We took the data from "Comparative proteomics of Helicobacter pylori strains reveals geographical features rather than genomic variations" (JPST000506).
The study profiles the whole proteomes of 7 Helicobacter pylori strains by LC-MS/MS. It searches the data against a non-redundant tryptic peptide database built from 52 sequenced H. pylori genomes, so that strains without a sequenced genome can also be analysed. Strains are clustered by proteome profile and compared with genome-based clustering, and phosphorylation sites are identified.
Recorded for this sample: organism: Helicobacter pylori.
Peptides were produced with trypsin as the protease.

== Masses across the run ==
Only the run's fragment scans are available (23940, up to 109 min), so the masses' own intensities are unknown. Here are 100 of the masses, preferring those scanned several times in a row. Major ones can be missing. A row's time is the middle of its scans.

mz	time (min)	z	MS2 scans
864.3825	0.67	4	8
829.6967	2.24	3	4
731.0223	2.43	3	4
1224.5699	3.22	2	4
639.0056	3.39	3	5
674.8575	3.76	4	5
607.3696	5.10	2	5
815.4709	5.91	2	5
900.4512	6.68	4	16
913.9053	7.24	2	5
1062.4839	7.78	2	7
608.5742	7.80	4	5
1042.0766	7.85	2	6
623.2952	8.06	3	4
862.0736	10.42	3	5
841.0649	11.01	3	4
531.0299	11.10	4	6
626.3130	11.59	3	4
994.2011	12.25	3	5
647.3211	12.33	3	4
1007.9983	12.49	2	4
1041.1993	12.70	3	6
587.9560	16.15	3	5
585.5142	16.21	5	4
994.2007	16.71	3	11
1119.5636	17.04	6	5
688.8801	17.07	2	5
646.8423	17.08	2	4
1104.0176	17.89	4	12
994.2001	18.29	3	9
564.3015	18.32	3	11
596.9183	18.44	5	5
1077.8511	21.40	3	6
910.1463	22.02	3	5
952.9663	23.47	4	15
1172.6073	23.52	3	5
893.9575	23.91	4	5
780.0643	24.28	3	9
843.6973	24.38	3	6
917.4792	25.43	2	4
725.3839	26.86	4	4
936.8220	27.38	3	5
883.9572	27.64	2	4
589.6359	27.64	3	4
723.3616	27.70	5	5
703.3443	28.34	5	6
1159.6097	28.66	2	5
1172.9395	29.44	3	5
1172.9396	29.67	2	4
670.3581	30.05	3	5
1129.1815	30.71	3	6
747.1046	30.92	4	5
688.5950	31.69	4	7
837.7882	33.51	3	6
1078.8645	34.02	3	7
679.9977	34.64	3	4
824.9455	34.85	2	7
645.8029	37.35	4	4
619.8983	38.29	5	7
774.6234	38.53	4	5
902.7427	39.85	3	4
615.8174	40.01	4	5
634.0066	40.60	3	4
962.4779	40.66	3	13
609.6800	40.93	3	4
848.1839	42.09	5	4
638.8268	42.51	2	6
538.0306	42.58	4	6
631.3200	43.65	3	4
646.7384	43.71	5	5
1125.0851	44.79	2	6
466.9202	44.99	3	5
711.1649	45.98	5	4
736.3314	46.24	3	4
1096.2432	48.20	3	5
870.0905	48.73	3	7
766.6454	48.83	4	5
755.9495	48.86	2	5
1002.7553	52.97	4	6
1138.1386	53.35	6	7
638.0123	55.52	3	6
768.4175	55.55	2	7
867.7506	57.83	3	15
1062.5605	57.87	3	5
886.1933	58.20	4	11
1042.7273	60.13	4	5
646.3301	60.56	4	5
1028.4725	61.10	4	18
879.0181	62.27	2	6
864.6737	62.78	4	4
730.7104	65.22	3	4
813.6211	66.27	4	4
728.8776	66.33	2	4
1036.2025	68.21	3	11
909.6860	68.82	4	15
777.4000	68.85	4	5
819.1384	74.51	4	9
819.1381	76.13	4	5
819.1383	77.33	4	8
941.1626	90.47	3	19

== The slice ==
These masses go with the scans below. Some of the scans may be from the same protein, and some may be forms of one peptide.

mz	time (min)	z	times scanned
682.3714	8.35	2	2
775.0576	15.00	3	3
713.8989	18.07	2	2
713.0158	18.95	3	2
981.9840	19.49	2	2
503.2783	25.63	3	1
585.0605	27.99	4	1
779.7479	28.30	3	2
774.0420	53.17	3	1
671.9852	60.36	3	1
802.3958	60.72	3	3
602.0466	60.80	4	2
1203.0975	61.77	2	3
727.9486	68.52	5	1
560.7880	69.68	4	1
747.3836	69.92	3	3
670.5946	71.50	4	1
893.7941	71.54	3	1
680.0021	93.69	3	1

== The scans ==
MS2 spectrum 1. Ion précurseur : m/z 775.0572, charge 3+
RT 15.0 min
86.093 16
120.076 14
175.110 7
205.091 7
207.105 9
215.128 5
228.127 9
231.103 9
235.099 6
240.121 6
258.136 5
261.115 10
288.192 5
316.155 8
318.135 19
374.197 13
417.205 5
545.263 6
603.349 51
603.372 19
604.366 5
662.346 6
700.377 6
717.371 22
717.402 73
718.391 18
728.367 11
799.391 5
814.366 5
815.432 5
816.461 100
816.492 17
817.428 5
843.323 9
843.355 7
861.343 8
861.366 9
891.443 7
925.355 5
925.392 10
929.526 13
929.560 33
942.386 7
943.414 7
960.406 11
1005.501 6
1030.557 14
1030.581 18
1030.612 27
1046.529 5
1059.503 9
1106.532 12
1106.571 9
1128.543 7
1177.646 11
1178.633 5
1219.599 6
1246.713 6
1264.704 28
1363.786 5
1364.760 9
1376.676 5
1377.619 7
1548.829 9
Top candidate: LNSTEDNSVVSFTLVNPFALR
Posterior probability: 90%
Peak assignments:
- 318.14: int. STE
- 545.26: b5
- 603.37: y5
- 700.38: y6-NH3
- 717.40: y6
- 816.46: y7
- 843.36: b8-H2O
- 861.37: b8
- 929.56: y8
- 943.41: b9-NH3
- 1030.61: y9
- 1059.50: b10
- 1128.54: b11-H2O
- 1246.71: y11-H2O
- 1264.70: y11
- 1363.79: y12
- 1377.62: b13-NH3

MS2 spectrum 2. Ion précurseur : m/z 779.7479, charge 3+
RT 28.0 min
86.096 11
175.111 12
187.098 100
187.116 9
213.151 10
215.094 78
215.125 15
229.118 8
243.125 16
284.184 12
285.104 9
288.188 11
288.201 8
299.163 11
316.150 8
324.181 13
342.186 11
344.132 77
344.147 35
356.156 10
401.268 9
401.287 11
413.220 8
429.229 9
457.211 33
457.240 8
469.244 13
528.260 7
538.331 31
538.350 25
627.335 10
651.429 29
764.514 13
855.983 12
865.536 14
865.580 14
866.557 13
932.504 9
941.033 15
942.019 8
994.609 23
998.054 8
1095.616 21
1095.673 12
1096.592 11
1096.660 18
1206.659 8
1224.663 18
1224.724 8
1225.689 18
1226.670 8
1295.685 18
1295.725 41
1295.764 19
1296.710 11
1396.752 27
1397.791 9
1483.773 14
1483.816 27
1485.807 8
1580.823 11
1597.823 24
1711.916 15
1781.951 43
Top candidate: DVEIVAINSTAETETLLHLIR
Posterior probability: 99%
Peak assignments:
- 86.10: imm. L/I
- 288.20: y2
- 316.15: a3
- 344.15: b3
- 401.29: y3
- 538.35: y4
- 627.34: b6
- 651.43: y5
- 764.51: y6
- 855.98: y15^2+
- 932.50: y17-NH3^2+
- 941.03: y17^2+
- 994.61: y8
- 1095.67: y9
- 1295.73: y11
- 1396.75: y12
- 1483.82: y13
- 1580.82: y14-NH3
- 1597.82: y14
- 1781.95: y16

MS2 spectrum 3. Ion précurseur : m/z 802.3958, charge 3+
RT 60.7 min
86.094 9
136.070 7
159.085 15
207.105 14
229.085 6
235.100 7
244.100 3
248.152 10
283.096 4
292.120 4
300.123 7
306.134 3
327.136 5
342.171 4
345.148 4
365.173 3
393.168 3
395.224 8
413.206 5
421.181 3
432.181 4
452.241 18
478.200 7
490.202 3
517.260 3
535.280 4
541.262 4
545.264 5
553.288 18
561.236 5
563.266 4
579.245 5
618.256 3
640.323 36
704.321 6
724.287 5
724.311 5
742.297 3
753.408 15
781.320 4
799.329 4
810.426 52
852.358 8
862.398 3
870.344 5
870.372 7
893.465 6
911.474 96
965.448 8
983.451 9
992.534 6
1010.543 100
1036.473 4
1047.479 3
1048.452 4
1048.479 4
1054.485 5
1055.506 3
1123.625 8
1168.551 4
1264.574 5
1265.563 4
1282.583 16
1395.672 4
Top candidate: AYWGTYGALANNIVTGLSTGFTK
Posterior probability: 75%
Peak assignments:
- 86.09: imm. L/I
- 342.17: int. NNI
- 395.22: y3
- 413.21: int. LANN
- 421.18: b3
- 452.24: y4
- 478.20: b4
- 535.28: y5-H2O
- 553.29: y5
- 561.24: b5-H2O
- 579.25: b5
- 640.32: y6
- 724.31: b6-H2O
- 742.30: b6
- 753.41: y7
- 781.32: b7-H2O
- 799.33: b7
- 810.43: y8
- 852.36: b8-H2O
- 870.37: b8
- 893.47: y9-H2O
- 911.47: y9
- 965.45: b9-H2O
- 983.45: b9
- 992.53: y10-H2O
- 1010.54: y10
- 1036.47: b10-H2O
- 1054.49: b10
- 1123.63: y11
- 1168.55: b11
- 1264.57: b12-H2O
- 1265.56: b12-NH3
- 1282.58: b12
- 1395.67: b13

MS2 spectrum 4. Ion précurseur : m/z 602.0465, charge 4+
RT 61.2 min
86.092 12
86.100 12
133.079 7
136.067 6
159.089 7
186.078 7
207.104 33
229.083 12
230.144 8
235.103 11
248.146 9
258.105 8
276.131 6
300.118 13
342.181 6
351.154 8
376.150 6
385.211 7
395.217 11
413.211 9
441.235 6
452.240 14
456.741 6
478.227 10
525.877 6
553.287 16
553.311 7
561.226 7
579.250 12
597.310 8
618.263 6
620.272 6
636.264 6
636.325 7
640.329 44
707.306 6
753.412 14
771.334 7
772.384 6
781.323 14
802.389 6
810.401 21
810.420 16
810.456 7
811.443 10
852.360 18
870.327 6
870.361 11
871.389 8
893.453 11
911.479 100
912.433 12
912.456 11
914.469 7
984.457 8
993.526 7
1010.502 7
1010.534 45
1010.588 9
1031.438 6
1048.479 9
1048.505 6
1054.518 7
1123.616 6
Top candidate: AYWGTYGALANNIVTGLSTGFTK
Posterior probability: 40%
Peak assignments:
- 159.09: imm. W
- 230.14: y2-H2O
- 235.10: b2
- 395.22: y3
- 413.21: int. LANN
- 452.24: y4
- 553.29: y5
- 553.31: y11-H2O^2+
- 579.25: b5
- 640.33: y6
- 753.41: y7
- 781.32: b7-H2O
- 810.42: y8
- 852.36: b8-H2O
- 870.36: b8
- 893.45: y9-H2O
- 911.48: y9
- 993.53: y10-NH3
- 1010.53: y10
- 1054.52: b10
- 1123.62: y11

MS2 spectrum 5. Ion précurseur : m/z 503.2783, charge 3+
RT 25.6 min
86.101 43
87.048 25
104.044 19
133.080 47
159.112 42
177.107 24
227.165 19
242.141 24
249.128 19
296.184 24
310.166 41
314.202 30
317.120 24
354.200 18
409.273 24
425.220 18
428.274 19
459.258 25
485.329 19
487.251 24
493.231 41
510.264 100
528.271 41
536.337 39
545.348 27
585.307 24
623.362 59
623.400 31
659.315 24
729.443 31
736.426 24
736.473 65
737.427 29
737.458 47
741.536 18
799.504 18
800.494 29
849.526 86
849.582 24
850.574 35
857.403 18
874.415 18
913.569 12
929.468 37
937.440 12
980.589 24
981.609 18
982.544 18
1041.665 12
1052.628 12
Top candidate: SVGVNAMILSLLYK
Posterior probability: 90%
Peak assignments:
- 159.11: a2
- 510.26: b6-H2O
- 528.27: b6
- 536.34: y4
- 623.36: y5
- 659.32: b7
- 736.47: y6
- 849.53: y7
- 980.59: y8

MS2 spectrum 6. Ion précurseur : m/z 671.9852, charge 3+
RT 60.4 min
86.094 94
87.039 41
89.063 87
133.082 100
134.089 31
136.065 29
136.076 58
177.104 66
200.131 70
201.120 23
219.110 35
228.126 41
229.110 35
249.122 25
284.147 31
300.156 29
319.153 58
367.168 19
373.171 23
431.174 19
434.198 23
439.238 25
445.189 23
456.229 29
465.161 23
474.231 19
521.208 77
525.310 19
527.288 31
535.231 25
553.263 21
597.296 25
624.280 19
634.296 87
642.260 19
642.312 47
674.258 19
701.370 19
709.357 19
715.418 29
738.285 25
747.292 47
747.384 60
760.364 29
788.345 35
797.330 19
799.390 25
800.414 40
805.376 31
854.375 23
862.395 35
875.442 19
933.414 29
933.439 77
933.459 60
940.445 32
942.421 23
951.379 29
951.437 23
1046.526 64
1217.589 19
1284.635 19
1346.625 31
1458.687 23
Top candidate: [+57.0215]-GILDADYYLADLLSDGDK
Posterior probability: 30%
Peak assignments:
- 86.09: imm. L/I
- 136.08: imm. Y
- 300.16: int. LDA
- 373.17: int. LSDG
- 465.16: int. DADY
- 527.29: b5
- 634.30: y6
- 642.31: b6
- 747.38: y7
- 805.38: b7
- 933.46: y9
- 1046.53: y10

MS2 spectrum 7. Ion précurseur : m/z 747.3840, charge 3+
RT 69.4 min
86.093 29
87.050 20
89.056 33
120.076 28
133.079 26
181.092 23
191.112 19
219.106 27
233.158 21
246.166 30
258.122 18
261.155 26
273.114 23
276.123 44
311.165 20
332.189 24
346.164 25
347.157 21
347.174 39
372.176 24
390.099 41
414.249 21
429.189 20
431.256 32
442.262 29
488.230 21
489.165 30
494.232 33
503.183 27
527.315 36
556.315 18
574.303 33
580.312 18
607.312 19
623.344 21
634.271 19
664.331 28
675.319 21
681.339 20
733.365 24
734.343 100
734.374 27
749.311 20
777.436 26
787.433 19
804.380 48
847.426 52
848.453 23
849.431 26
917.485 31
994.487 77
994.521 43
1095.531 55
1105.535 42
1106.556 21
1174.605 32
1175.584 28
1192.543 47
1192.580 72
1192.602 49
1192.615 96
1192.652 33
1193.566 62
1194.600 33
Top candidate: AFQFLGLSALPTFIC[+57.0215]NDVVK
Posterior probability: 90%
Peak assignments:
- 86.09: imm. L/I
- 347.17: b3
- 442.26: y4-H2O
- 494.23: b4
- 503.18: int. IC[+57.0215]ND
- 556.32: y5-H2O
- 574.30: y5
- 607.31: b5
- 664.33: b6
- 734.34: y6
- 777.44: b7
- 847.43: y7
- 917.49: b9-H2O
- 994.49: y8
- 1095.53: y9
- 1174.61: y10-H2O
- 1175.58: y10-NH3
- 1192.60: y10

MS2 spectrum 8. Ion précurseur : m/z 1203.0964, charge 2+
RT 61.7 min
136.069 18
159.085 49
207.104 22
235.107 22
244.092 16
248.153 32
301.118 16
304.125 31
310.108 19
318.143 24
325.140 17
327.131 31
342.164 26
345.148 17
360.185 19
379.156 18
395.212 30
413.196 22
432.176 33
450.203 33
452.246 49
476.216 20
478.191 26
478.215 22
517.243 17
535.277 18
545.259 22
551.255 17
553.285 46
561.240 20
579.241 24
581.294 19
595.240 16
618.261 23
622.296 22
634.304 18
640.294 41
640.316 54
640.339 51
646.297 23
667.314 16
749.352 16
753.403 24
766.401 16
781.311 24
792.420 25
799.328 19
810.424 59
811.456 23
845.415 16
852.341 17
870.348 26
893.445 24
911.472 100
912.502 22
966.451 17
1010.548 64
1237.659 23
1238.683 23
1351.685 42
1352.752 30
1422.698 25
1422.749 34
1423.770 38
Top candidate: AYWGTYGALANNIVTGLSTGFTK
Posterior probability: 75%
Peak assignments:
- 235.11: b2
- 379.16: int. GTYG
- 452.25: y4
- 478.22: b4
- 535.28: y5-H2O
- 551.26: a5
- 553.29: y5
- 561.24: b5-H2O
- 579.24: b5
- 640.34: y6
- 753.40: y7
- 781.31: b7-H2O
- 792.42: y8-H2O
- 799.33: b7
- 810.42: y8
- 911.47: y9
- 1010.55: y10
- 1237.66: y12
- 1351.69: y13
- 1422.75: y14

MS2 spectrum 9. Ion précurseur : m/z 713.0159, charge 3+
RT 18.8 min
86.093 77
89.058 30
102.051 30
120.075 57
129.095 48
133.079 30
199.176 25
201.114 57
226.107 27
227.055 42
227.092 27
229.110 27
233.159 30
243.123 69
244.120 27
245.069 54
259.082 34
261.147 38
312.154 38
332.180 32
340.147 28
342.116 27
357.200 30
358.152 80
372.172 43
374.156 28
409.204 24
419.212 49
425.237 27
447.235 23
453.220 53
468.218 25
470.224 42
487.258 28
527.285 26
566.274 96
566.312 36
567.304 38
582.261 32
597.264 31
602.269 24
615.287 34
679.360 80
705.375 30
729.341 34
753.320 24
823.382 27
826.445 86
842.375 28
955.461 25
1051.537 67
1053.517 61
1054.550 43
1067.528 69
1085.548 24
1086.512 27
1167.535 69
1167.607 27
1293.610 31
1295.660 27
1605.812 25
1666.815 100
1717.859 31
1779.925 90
Top candidate: EDLLEELKDPEFLFSANK
Posterior probability: 90%
Peak assignments:
- 86.09: imm. L/I
- 201.11: y4-H2O^2+
- 340.15: b3-H2O
- 470.22: int. KDPE
- 487.26: int. PEFL
- 729.34: b6
- 826.45: y7
- 1067.53: b9-H2O
- 1085.55: b9
- 1293.61: b11-H2O
- 1295.66: y11
- 1666.82: y14
- 1779.93: y15

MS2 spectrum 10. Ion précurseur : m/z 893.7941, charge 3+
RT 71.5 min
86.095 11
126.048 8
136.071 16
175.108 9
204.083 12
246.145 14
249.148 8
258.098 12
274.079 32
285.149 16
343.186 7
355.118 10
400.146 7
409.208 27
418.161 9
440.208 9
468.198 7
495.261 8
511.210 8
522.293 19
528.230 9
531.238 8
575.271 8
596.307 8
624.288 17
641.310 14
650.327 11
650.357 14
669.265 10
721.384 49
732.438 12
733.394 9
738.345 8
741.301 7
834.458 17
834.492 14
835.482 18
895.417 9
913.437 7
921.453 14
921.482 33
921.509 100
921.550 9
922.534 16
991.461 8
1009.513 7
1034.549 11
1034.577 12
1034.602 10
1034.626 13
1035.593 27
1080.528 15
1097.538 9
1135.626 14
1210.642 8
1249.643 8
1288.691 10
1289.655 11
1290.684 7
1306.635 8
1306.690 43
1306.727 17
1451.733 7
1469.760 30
Top candidate: GVQENLNSALALYGNTISLAQLYAR
Posterior probability: 90%
Peak assignments:
- 86.10: imm. L/I
- 285.15: b3
- 409.21: y3
- 511.21: b5-NH3
- 522.29: y4
- 528.23: b5
- 624.29: b6-NH3
- 641.31: b6
- 650.36: y5
- 721.38: y6
- 738.35: b7-NH3
- 834.49: y7
- 895.42: b9-H2O
- 913.44: b9
- 921.51: y8
- 1009.51: b10-NH3
- 1034.60: y9
- 1080.53: b11-NH3
- 1097.54: b11
- 1135.63: y10
- 1210.64: b12
- 1288.69: y12-H2O
- 1289.66: y12-NH3
- 1306.73: y12
- 1451.73: y13-H2O
- 1469.76: y13

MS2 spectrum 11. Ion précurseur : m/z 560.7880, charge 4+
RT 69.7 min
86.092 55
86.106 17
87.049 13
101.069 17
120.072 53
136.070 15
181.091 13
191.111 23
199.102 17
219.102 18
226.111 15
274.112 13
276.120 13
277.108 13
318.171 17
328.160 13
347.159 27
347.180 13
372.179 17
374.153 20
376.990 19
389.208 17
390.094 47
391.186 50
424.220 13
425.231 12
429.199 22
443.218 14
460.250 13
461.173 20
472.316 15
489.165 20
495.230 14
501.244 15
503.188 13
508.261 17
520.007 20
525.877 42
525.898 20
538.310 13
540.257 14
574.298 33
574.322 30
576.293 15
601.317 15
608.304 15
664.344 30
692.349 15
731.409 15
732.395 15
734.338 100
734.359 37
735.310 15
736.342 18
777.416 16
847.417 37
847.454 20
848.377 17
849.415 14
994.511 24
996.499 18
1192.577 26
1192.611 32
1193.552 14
The same neutral mass as scan 7, in a different charge state and at about the same time. Recurring here: scan 7's b6, y6, y7 and y10.
Top candidate: AFQFLGLSALPTFIC[+57.0215]NDVVK
Posterior probability: 90%
Peak assignments:
- 424.22: y7^2+
- 574.32: y5
- 664.34: b6
- 732.40: y13^2+
- 734.36: y6
- 777.42: b7
- 847.42: y7
- 994.51: y8
- 1192.61: y10

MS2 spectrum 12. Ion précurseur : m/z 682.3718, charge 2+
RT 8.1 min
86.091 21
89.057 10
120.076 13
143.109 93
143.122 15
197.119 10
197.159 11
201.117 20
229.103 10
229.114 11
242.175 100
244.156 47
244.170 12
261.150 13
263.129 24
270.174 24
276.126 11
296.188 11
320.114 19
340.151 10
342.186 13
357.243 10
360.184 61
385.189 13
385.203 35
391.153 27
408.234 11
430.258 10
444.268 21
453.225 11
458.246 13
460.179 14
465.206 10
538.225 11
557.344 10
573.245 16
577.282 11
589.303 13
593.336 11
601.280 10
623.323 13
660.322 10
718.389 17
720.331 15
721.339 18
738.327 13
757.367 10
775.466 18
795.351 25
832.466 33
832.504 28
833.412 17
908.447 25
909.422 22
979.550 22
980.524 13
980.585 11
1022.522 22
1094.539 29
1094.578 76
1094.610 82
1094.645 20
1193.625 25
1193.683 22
Top candidate: [+57.0215]-IVDFGAFLSLPK
Posterior probability: 65%
Peak assignments:
- 244.17: y2
- 270.17: b2
- 357.24: y3
- 385.20: b3
- 408.23: y8-NH3^2+
- 589.30: b5
- 660.32: b6
- 775.47: y7
- 832.50: y8
- 979.55: y9
- 1094.58: y10
- 1193.63: y11

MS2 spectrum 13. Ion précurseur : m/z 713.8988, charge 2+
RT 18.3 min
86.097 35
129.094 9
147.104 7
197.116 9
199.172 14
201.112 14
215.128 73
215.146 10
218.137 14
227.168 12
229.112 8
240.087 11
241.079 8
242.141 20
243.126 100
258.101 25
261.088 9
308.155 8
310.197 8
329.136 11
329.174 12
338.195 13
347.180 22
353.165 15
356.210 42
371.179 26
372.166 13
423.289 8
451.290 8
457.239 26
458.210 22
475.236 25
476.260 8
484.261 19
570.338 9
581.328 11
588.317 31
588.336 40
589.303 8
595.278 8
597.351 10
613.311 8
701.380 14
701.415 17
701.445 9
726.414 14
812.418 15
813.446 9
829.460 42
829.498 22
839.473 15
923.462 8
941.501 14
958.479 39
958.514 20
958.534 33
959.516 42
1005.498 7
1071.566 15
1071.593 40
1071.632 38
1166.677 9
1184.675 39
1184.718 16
Top candidate: ELLLEQILQEAK
Posterior probability: 90%
Peak assignments:
- 86.10: imm. L/I
- 329.17: y3-H2O
- 356.21: b3
- 451.29: b4-H2O
- 457.24: y4-H2O
- 588.34: y5
- 701.42: y6
- 726.41: b6
- 829.46: y7
- 839.47: b7
- 941.50: y8-NH3
- 958.51: y8
- 1071.59: y9
- 1166.68: y10-H2O
- 1184.68: y10

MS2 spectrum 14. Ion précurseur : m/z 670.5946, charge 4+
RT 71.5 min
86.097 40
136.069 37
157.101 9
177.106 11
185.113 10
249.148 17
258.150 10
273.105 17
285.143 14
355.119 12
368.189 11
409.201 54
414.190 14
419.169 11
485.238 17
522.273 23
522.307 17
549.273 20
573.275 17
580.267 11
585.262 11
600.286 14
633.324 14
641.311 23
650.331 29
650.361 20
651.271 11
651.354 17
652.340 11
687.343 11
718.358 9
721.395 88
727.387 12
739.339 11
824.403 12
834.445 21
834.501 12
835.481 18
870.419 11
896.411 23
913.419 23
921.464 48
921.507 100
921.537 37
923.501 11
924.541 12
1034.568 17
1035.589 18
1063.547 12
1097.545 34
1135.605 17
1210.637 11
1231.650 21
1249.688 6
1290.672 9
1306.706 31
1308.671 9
The same neutral mass as scan 10, at another charge and at about the same time. Recurring here: scan 10's b11, b12, y4, y5, y6, y8 and y12.
Top candidate: GVQENLNSALALYGNTISLAQLYAR
Posterior probability: 90%
Peak assignments:
- 86.10: imm. L/I
- 522.31: y4
- 633.32: y5-NH3
- 650.36: y5
- 721.40: y6
- 896.41: b9-NH3
- 921.51: y8
- 1097.55: b11
- 1210.64: b12
- 1249.69: y11
- 1306.71: y12

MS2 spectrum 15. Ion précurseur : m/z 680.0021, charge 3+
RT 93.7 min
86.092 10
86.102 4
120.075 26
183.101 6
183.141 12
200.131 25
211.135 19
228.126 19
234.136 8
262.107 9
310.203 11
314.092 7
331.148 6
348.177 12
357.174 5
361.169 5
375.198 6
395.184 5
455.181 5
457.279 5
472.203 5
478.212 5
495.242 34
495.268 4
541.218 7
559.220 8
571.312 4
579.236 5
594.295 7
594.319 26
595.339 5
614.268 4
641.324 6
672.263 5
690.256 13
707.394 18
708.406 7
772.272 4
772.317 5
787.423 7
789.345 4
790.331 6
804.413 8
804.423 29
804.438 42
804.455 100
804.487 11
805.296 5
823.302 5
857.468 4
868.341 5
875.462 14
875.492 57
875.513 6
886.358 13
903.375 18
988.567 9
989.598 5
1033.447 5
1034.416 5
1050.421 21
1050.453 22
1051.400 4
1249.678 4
Top candidate: NLEDSMVNFLAPLVFNSK
Posterior probability: 90%
Peak assignments:
- 357.17: b3
- 375.20: int. NFL
- 455.18: b4-NH3
- 457.28: int. PLVF
- 472.20: b4
- 541.22: b5-H2O
- 594.32: y5
- 672.26: b6-H2O
- 707.39: y6
- 772.32: b7-NH3
- 787.42: y7-NH3
- 789.35: b7
- 804.46: y7
- 857.47: y8-H2O
- 875.49: y8
- 886.36: b8-NH3
- 903.38: b8
- 988.57: y9
- 1033.45: b9-NH3
- 1050.45: b9
- 1249.68: y11

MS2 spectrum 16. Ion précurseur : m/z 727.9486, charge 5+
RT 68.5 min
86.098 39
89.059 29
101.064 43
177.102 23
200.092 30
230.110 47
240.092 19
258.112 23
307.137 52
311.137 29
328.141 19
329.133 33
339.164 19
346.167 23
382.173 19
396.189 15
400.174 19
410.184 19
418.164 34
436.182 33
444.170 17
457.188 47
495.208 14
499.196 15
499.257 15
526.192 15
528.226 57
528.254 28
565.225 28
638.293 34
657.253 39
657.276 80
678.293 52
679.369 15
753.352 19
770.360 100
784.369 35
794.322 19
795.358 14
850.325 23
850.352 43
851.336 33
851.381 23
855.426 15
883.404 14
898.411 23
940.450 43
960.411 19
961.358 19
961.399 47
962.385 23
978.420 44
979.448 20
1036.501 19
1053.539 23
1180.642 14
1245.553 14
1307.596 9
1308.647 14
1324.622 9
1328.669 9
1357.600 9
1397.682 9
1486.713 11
Top candidate: [+57.0215]-AEAQAEILGLAQQVANNFHSIQGPIQGDLEEC[+57.0215]K
Posterior probability: 25%
Other contenders: AE[+57.0215]AQAEILGLAQQVANNFHSIQGPIQGDLEEC[+57.0215]K (5%); AEAQAE[+57.0215]ILGLAQQVANNFHSIQGPIQGDLEEC[+57.0215]K (5%)
The fragments leave the site open.
Peak assignments for the leading candidate:
- 86.10: imm. L/I
- 230.11: a2
- 240.09: b2-H2O
- 307.14: y2
- 311.14: b3-H2O
- 418.16: y3-H2O
- 436.18: y3
- 565.23: y4
- 657.28: b6
- 770.36: b7
- 850.35: y7
- 940.45: b9
- 960.41: y8-H2O
- 961.40: y8-NH3
- 978.42: y8
- 1053.54: b10
- 1245.55: y11
- 1486.71: y13

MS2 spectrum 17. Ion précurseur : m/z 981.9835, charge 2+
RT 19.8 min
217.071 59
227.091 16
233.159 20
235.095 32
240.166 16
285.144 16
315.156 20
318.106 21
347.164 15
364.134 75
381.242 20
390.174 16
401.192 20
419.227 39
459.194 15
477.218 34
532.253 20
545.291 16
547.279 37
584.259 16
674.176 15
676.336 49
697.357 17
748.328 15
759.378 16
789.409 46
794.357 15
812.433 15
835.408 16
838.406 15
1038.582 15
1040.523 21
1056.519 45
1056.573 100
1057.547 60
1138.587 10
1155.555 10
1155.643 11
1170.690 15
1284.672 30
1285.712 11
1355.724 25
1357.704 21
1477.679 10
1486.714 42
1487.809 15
Top candidate: SEFLMADIPGIIEGASQGK
Posterior probability: 90%
Peak assignments:
- 419.23: y4
- 547.28: y6
- 676.34: y7
- 789.41: y8
- 1056.57: y11
- 1284.67: y13
- 1355.72: y14

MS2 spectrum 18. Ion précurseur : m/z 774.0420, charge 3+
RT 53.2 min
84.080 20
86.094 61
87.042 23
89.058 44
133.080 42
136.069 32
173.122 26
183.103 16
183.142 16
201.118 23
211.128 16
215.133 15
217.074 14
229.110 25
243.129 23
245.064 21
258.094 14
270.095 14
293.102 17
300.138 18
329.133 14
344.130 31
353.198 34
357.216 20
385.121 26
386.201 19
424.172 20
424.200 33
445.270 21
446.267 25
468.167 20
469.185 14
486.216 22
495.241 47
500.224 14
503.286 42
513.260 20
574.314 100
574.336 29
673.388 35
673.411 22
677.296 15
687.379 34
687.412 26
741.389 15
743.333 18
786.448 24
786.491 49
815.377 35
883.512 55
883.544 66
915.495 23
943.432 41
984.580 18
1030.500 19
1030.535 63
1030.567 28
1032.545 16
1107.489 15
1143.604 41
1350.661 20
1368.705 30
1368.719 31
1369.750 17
Top candidate: SLDQELEQYAIDEVLEAQVK
Posterior probability: 90%
Peak assignments:
- 84.08: imm. K-NH3
- 86.09: imm. L/I
- 357.22: y3-NH3
- 445.27: y4
- 486.22: int. LDQE
- 574.31: y5
- 687.41: y6
- 815.38: b7
- 915.50: y8
- 943.43: b8
- 1030.54: y9
- 1143.60: y10

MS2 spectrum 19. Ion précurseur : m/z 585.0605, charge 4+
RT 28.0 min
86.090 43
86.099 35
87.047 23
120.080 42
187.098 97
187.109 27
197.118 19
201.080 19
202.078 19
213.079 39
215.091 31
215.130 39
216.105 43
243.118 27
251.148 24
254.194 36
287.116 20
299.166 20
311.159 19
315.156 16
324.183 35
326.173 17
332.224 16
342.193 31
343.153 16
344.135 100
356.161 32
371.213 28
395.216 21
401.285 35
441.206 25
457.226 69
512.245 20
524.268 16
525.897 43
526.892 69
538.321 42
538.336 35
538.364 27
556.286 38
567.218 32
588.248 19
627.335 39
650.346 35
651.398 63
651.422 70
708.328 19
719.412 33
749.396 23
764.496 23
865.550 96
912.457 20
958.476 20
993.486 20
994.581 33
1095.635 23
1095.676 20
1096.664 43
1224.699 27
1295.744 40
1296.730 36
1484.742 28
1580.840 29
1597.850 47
Same neutral mass as scan 2, at another charge and at about the same time. The peaks in common include that scan's b6, y3, y5, y6, y11 and y14.
Top candidate: DVEIVAINSTAETETLLHLIR
Posterior probability: 99%
Peak assignments:
- 86.10: imm. L/I
- 187.11: a2
- 401.29: y3
- 457.23: b4
- 538.34: y4
- 556.29: b5
- 627.34: b6
- 651.42: y5
- 764.50: y6
- 865.55: y7
- 994.58: y8
- 1095.64: y9
- 1224.70: y10
- 1295.74: y11
- 1580.84: y14-NH3
- 1597.85: y14

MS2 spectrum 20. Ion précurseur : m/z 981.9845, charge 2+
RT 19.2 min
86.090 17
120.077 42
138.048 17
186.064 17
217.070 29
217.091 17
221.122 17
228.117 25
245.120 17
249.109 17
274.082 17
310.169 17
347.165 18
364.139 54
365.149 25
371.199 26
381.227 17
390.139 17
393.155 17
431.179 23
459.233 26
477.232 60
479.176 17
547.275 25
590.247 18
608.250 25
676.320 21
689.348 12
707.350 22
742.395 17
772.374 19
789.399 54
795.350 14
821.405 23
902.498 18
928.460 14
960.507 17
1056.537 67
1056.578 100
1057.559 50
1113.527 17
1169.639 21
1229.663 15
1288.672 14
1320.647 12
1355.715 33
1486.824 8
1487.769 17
The same precursor as scan 17. Recurring here: scan 17's y6, y7, y8, y11 and y14.
Top candidate: SEFLMADIPGIIEGASQGK
Posterior probability: 90%
Peak assignments:
- 120.08: imm. F
- 477.23: b4
- 547.28: y6
- 676.32: y7
- 772.37: y8-NH3
- 789.40: y8
- 902.50: y9
- 1056.58: y11
- 1169.64: y12
- 1355.72: y14

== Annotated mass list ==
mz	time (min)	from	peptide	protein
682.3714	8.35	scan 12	[+57.0215]-IVDFGAFLSLPK (uncertain)	pnp, if the peptide is right
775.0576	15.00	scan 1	LNSTEDNSVVSFTLVNPFALR	a variant or close relative of fliW
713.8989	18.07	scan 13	ELLLEQILQEAK	DNA 3'-5' helicase (A0A7K1NZC2)
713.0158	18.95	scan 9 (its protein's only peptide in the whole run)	EDLLEELKDPEFLFSANK	a variant or close relative of Restriction endonuclease subunit R (A0ABD6HJR4) (rests on one peptide)
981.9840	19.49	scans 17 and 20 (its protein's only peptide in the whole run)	SEFLMADIPGIIEGASQGK	a variant or close relative of obgE (rests on one peptide)
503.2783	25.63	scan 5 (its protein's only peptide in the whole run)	SVGVNAMILSLLYK	ftsK (rests on one peptide)
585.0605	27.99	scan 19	DVEIVAINSTAETETLLHLIR	gap
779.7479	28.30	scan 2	DVEIVAINSTAETETLLHLIR	gap
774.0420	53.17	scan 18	SLDQELEQYAIDEVLEAQVK	pnp
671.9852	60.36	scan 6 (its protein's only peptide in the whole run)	[+57.0215]-GILDADYYLADLLSDGDK (only a guess)	Putative CagY like protein (A0A238GWA0), if the peptide is right (rests on one peptide)
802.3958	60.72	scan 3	AYWGTYGALANNIVTGLSTGFTK (uncertain)	-
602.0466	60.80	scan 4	AYWGTYGALANNIVTGLSTGFTK (only a guess)	-
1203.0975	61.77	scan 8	AYWGTYGALANNIVTGLSTGFTK (uncertain)	-
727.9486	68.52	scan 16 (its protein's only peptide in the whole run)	[+57.0215]-AEAQAEILGLAQQVANNFHSIQGPIQGDLEEC[+57.0215]K (only a guess)	SabA family sialic acid-binding adhesin (A0AAW9KWM8), if the peptide is right (rests on one peptide)
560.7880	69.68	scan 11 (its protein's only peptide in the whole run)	AFQFLGLSALPTFIC[+57.0215]NDVVK	NAD(P)H-dependent oxidoreductase (A0A5M8VN75) (rests on one peptide)
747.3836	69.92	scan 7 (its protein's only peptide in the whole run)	AFQFLGLSALPTFIC[+57.0215]NDVVK	NAD(P)H-dependent oxidoreductase (A0A5M8VN75) (rests on one peptide)
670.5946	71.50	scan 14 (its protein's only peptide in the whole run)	GVQENLNSALALYGNTISLAQLYAR	3-methyladenine DNA glycosylase (A0A7K1P196) (rests on one peptide)
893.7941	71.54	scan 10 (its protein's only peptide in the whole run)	GVQENLNSALALYGNTISLAQLYAR	3-methyladenine DNA glycosylase (A0A7K1P196) (rests on one peptide)
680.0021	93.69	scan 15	NLEDSMVNFLAPLVFNSK	fliW1